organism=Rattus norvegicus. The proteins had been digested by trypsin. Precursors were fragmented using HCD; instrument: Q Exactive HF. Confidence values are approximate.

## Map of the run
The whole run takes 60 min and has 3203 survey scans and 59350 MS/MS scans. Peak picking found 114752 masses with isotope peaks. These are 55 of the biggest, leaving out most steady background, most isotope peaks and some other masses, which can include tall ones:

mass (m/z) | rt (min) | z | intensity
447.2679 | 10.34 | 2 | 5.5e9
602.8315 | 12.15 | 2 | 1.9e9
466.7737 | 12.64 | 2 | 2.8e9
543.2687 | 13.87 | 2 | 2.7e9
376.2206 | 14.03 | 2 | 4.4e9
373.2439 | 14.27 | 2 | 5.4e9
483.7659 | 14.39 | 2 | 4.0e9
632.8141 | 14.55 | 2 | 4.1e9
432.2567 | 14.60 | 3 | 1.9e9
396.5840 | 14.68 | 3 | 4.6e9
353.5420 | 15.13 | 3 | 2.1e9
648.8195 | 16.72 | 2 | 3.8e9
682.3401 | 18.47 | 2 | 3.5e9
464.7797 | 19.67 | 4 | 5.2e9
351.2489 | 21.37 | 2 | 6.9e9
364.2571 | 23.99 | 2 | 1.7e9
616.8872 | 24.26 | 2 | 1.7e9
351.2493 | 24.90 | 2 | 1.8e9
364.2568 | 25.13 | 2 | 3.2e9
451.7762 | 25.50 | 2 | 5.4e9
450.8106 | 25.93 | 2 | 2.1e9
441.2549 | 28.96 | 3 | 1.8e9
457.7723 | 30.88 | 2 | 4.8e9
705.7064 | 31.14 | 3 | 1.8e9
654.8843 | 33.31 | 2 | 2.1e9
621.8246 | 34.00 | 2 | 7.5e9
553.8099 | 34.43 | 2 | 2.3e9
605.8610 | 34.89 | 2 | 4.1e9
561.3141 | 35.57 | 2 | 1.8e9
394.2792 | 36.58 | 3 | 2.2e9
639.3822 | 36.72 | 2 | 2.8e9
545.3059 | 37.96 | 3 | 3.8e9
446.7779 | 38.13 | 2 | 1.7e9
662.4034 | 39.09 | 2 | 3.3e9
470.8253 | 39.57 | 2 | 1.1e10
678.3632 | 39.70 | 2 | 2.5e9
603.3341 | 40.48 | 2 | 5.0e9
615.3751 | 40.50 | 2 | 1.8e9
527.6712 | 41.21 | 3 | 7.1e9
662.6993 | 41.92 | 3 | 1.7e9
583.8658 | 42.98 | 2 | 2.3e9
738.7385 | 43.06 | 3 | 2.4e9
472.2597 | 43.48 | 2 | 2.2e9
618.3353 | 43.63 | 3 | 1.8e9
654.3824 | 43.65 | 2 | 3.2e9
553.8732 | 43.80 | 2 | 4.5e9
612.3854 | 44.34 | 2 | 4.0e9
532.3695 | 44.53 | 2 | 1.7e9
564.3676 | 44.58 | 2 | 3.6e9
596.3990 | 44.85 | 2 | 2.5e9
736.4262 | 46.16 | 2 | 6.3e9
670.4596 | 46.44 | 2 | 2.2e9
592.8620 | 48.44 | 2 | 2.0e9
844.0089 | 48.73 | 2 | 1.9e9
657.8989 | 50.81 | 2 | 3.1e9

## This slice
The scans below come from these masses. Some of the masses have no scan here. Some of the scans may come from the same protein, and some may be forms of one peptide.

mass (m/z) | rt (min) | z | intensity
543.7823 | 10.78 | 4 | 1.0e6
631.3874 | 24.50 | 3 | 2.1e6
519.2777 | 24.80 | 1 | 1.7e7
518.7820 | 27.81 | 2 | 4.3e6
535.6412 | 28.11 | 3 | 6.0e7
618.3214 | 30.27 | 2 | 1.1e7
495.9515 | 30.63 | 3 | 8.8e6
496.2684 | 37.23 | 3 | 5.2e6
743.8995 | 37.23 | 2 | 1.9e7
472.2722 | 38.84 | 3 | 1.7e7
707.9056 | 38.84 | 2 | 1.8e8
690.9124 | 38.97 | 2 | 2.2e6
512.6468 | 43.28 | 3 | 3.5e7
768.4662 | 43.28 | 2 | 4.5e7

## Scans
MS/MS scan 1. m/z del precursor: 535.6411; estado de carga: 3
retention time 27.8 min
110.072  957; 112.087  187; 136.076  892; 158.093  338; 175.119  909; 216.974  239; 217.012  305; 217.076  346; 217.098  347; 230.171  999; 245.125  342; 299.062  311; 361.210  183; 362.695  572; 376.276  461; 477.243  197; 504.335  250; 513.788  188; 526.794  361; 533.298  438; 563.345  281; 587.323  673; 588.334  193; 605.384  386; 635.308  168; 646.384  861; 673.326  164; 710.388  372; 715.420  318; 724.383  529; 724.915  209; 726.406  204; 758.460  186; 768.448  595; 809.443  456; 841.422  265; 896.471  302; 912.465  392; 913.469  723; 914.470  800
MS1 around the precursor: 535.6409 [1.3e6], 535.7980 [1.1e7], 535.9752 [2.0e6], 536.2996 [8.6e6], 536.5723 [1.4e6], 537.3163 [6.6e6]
Fragment matches: 376.276 y1 +K[TMT6plex] | 504.335 y2 +Q | 605.384 y3 +T | 768.448 y4 +Y | 587.323 b3 +[TMT6plex]-EID | 724.383 b4 +H | 362.695 b4^2 | 110.072 immonium H | 136.076 immonium Y | 230.171 intact tag
Possible peptides:
- [TMT6plex]-EIDHIYTQK[TMT6plex] (99%)
Probable second peptide in the scan: [TMT6plex]-MATLYSR/2 at m/z 535.80, with 175.119 y1 | 533.298 b3 | 646.384 b4 | 710.388 y6 | 809.443 b5 | 896.471 b6

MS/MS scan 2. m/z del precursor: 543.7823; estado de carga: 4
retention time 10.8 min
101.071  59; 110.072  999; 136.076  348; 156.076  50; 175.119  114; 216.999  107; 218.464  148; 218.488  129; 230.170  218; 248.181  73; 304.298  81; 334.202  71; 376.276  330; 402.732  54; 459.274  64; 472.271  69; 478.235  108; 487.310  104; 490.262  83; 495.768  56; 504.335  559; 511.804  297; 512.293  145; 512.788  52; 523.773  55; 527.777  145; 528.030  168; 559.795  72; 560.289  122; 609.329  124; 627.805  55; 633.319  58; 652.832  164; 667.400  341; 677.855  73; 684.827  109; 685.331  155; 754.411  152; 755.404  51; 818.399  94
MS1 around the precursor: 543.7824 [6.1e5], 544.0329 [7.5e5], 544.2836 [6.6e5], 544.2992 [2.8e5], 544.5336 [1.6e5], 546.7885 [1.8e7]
Fragment matches: 376.276 y1 +K[TMT6plex] | 504.335 y2 +Q | 667.400 y3 +Y | 334.202 y3^2 | 402.732 y4^2 +H | 559.795 y7^2 +EAN | 609.329 y8^2 +V | 677.855 y9^2 +H | 633.319 b3 +[TMT6plex]-M[Oxidation]QQ | 818.399 b5 +GQ | 478.235 b6^2 +H | 527.777 b7^2 +V | 627.805 b9^2 +EA | 684.827 b10^2 +N | 487.310 y2-NH3 | 101.071 immonium Q | 110.072 immonium H | 136.076 immonium Y | 230.170 intact tag | 685.331 b10^2 13C
Possible peptides:
- [TMT6plex]-M[Oxidation]QQGQHVEANHYQK[TMT6plex] (99%)

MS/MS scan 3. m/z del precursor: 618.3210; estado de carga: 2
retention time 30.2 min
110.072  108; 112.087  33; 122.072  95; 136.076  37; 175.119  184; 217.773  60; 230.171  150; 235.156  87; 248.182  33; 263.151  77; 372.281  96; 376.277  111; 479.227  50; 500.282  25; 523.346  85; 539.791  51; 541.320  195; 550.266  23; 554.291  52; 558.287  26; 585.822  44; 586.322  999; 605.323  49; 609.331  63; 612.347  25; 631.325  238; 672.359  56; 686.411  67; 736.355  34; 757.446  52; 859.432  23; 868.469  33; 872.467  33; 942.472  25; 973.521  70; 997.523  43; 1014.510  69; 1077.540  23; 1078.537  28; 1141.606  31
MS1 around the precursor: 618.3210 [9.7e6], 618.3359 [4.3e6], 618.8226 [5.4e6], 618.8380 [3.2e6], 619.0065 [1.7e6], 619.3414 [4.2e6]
Fragment matches: 175.119 y1 +R | 500.282 y4 +PVE | 631.325 y5 +M | 859.432 y7 +ID | 605.323 b3 +[TMT6plex]-M[Oxidation]ID | 736.355 b4 +M | 541.320 b3-CH4SO | 672.359 b4-CH4SO | 997.523 b7-CH4SO | 586.322 prec-CH4SO^2 | 112.087 immonium R-NH3 | 230.171 intact tag
Possible peptides:
- [TMT6plex]-M[Oxidation]IDMPVER (99%)

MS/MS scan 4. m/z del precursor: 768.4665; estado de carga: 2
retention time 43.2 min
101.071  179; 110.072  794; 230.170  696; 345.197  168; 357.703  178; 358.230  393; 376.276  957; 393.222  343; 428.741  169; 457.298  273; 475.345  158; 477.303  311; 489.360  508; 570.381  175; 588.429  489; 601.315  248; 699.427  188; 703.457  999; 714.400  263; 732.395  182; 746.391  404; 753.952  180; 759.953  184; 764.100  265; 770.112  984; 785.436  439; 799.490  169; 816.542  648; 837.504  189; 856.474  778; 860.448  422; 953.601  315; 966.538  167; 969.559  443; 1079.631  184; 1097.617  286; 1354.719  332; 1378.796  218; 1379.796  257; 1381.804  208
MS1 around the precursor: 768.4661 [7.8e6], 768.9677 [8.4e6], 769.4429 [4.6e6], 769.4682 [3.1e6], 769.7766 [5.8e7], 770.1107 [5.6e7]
Fragment matches: 376.276 y1 +K[TMT6plex] | 475.345 y2 +V | 837.504 y5 +SFQ | 966.538 y6 +E | 1079.631 y7 +L | 358.230 b1 +[TMT6plex]-Q | 457.298 b2 +V | 570.381 b3 +L | 699.427 b4 +E | 759.953 prec-NH3^2 | 101.071 immonium Q | 230.170 intact tag
Possible peptides:
- [TMT6plex]-QVLESFQVK[TMT6plex] (99%)

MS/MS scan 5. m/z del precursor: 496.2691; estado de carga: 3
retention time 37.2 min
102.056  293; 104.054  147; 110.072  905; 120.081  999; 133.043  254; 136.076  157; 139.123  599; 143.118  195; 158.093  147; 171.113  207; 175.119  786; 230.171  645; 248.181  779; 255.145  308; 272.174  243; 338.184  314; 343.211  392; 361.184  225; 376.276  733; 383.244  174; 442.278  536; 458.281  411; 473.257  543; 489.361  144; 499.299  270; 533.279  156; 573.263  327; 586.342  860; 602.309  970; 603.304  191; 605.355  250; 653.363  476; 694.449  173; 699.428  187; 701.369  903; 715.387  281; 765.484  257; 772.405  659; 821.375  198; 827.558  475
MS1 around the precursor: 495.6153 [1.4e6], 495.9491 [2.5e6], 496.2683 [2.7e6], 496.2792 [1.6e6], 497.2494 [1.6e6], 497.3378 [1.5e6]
Fragment matches: 175.119 y1 +R | 272.174 y2 +P | 343.211 y3 +A | 442.278 y4 +V | 602.309 y5 +C[Carbamidomethyl] | 715.387 y6 +L | 473.257 b3 +[TMT6plex]-GAD | 586.342 b4 +I | 701.369 b5 +D | 772.405 b6 +A | 158.093 y1-NH3 | 255.145 y2-NH3 | 133.043 immonium C(cam) | 230.171 intact tag
Possible peptides:
- [TMT6plex]-GADIDALC[Carbamidomethyl]VAPR (99%)

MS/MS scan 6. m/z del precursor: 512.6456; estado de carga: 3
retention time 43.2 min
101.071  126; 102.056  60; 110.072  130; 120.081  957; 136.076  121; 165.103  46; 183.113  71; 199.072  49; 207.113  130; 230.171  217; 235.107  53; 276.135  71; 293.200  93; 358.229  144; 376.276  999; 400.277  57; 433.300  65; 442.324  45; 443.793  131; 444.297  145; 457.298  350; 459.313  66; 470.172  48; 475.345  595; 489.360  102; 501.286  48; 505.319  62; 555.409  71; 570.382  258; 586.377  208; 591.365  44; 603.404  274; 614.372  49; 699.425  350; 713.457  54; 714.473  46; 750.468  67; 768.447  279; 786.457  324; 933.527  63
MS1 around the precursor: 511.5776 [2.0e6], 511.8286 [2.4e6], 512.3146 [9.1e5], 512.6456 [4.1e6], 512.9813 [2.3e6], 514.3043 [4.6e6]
Same neutral mass as scan 4, in a different charge state and at about the same time. Recurring here: scan 4's b1, b2, b3, b4, y1 and y2.
Fragment matches: 376.276 y1 +K[TMT6plex] | 475.345 y2 +V | 603.404 y3 +Q | 750.468 y4 +F | 358.229 b1 +[TMT6plex]-Q | 457.298 b2 +V | 570.382 b3 +L | 699.425 b4 +E | 786.457 b5 +S | 933.527 b6 +F | 586.377 y3-NH3 | 768.447 b5-H2O | 207.113 internal SF-CO | 235.107 internal SF | 276.135 internal FQ | 101.071 immonium Q | 102.056 immonium E | 120.081 immonium F | 230.171 intact tag
Possible peptides:
- [TMT6plex]-QVLESFQVK[TMT6plex] (99%)

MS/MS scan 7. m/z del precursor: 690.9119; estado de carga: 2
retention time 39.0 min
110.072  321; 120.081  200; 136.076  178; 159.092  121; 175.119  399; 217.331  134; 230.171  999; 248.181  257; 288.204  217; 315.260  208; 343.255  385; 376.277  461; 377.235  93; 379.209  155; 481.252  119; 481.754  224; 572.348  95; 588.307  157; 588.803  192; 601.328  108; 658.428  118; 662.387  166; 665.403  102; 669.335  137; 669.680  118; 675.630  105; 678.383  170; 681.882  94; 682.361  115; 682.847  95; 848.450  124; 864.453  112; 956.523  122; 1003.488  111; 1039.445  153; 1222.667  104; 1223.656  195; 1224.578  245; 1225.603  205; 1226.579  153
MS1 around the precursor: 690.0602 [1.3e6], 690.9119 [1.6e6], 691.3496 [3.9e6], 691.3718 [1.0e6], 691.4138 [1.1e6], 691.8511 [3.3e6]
Fragment matches: 376.277 y1 +K[TMT6plex] | 377.235 b1 +[TMT6plex]-F | 120.081 immonium F | 230.171 intact tag
Possible peptides:
- [TMT6plex]-FLEESAVK[TMT6plex] (90%)

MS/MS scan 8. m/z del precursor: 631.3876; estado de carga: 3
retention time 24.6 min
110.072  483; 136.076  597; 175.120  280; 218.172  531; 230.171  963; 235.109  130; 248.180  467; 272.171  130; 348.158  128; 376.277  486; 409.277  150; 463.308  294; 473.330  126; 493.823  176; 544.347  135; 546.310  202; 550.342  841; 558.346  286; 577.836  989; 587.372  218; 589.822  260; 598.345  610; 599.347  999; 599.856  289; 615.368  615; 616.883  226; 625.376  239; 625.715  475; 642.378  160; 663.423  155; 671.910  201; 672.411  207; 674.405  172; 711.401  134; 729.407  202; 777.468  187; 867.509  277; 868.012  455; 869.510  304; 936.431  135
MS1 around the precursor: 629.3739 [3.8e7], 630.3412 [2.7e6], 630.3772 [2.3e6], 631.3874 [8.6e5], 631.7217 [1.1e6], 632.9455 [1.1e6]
Fragment matches: 376.277 y1 +K[TMT6plex] | 463.308 y2 +S | 550.342 y3 +S | 663.423 y4 +I | 777.468 y5 +N | 493.823 b5^2 | 558.346 b6^2 +E | 615.368 b7^2 +N | 671.910 b8^2 +I | 625.715 prec-NH3^3 | 230.171 intact tag | 672.411 b8^2 13C
Possible peptides:
- [TMT6plex]-K[TMT6plex]LTGQENISSK[TMT6plex] (99%)

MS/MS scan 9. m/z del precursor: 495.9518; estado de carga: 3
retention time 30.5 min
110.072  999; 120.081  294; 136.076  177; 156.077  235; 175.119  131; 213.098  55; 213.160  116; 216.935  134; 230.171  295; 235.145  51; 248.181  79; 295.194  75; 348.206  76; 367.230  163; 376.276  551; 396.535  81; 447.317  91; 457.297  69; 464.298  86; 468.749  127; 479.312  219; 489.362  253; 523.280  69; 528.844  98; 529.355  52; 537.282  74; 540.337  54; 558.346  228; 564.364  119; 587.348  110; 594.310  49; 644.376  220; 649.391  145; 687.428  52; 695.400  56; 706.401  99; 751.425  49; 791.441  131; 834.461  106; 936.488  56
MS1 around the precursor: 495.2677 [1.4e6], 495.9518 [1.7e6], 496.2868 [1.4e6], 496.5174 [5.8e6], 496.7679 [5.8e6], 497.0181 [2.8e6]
Fragment matches: 175.119 y1 +R | 587.348 y5 | 644.376 y6 +G | 791.441 y7 +F | 457.297 b2 +[TMT6plex]-NI | 558.346 b3 +T | 695.400 b4 +H | 348.206 b4^2 | 540.337 b3-H2O | 110.072 immonium H | 120.081 immonium F | 230.171 intact tag
Possible peptides:
- [TMT6plex]-NITHFGPTTLR (99%)

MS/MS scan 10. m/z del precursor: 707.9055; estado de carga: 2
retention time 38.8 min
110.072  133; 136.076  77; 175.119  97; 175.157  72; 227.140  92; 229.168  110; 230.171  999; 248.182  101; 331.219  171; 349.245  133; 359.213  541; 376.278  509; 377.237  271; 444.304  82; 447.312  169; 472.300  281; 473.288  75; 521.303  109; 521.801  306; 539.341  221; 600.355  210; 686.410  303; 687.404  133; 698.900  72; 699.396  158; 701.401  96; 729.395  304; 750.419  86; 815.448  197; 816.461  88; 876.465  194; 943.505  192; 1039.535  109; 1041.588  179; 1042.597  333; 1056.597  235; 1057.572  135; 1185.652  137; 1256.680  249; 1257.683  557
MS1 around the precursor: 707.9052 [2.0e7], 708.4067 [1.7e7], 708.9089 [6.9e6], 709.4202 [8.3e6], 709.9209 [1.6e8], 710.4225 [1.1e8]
Fragment matches: 376.278 y1 +K[TMT6plex] | 539.341 y2 +Y | 686.410 y3 +F | 815.448 y4 +E | 943.505 y5 +Q | 1056.597 y6 +L | 359.213 b1 +[TMT6plex]-E | 472.300 b2 +L | 600.355 b3 +Q | 729.395 b4 +E | 876.465 b5 +F | 1039.535 b6 +Y | 331.219 a1 | 444.304 a2 | 701.401 a4 | 698.900 prec-H2O^2 | 699.396 prec-NH3^2 | 136.076 immonium Y | 230.171 intact tag
Possible peptides:
- [TMT6plex]-ELQEFYK[TMT6plex] (99%)

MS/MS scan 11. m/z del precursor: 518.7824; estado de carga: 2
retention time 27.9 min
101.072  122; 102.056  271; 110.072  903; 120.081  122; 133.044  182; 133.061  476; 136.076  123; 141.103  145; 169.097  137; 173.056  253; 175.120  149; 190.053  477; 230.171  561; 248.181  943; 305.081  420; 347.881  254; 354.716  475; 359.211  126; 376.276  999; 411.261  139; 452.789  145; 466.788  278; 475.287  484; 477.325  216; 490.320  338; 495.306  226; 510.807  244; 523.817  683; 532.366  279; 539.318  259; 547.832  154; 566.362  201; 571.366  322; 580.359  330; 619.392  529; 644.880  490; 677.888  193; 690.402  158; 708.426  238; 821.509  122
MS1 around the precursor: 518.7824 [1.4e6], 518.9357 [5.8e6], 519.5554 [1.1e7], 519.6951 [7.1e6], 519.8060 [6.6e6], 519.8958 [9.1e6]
Fragment matches: 376.276 y1 +K[TMT6plex] | 532.366 y3 +GV | 619.392 y4 +S | 190.053 b1 +[Acetyl]-M[Oxidation] | 305.081 b2 +D | 230.171 intact tag
Possible peptides:
- [Acetyl]-M[Oxidation]DLSGVK[TMT6plex] (99%)

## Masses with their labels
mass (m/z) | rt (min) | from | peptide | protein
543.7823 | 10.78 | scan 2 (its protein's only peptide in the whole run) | [TMT6plex]-M[Oxidation]QQGQHVEANHYQK[TMT6plex] | Dst (rests on one peptide)
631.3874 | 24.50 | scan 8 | [TMT6plex]-K[TMT6plex]LTGQENISSK[TMT6plex] | Zfp292
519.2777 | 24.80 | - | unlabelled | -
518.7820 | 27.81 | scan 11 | [Acetyl]-M[Oxidation]DLSGVK[TMT6plex] | Rnps1
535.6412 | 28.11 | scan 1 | [TMT6plex]-EIDHIYTQK[TMT6plex] | a variant or close relative of Papola
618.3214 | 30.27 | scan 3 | [TMT6plex]-M[Oxidation]IDMPVER | Rnps1
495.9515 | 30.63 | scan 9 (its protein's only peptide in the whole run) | [TMT6plex]-NITHFGPTTLR | Thumpd3 (rests on one peptide)
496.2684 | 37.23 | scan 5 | [TMT6plex]-GADIDALC[Carbamidomethyl]VAPR | Papola
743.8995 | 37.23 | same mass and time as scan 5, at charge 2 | [TMT6plex]-GADIDALC[Carbamidomethyl]VAPR | Papola
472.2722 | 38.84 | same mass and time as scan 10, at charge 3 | [TMT6plex]-ELQEFYK[TMT6plex] | Cd9
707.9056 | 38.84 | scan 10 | [TMT6plex]-ELQEFYK[TMT6plex] | Cd9
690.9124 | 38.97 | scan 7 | [TMT6plex]-FLEESAVK[TMT6plex] | Zfp292
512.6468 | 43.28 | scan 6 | [TMT6plex]-QVLESFQVK[TMT6plex] | Cd9
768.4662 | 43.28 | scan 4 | [TMT6plex]-QVLESFQVK[TMT6plex] | Cd9

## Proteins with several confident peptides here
- Scans 1 and 5: 2 peptides of Poly(A) polymerase (Papola, A0A8I6A6U9) or of its close relatives.
- Scans 3 and 11: 2 peptides of RNA-binding protein with serine-rich domain 1 (Rnps1, Q6AYK1). These scans cover residues 1-7 and 189-196 of its 305 residues.
- Scans 4, 6 and 10: 2 peptides of CD9 antigen (Cd9, P40241). These scans cover residues 118-124 and 169-177 of its 226 residues.
- Scans 7 and 8: 2 peptides of Zinc finger protein 292 (Zfp292, D3ZXZ1). These scans cover residues 2279-2289 and 2581-2588 of its 2706 residues.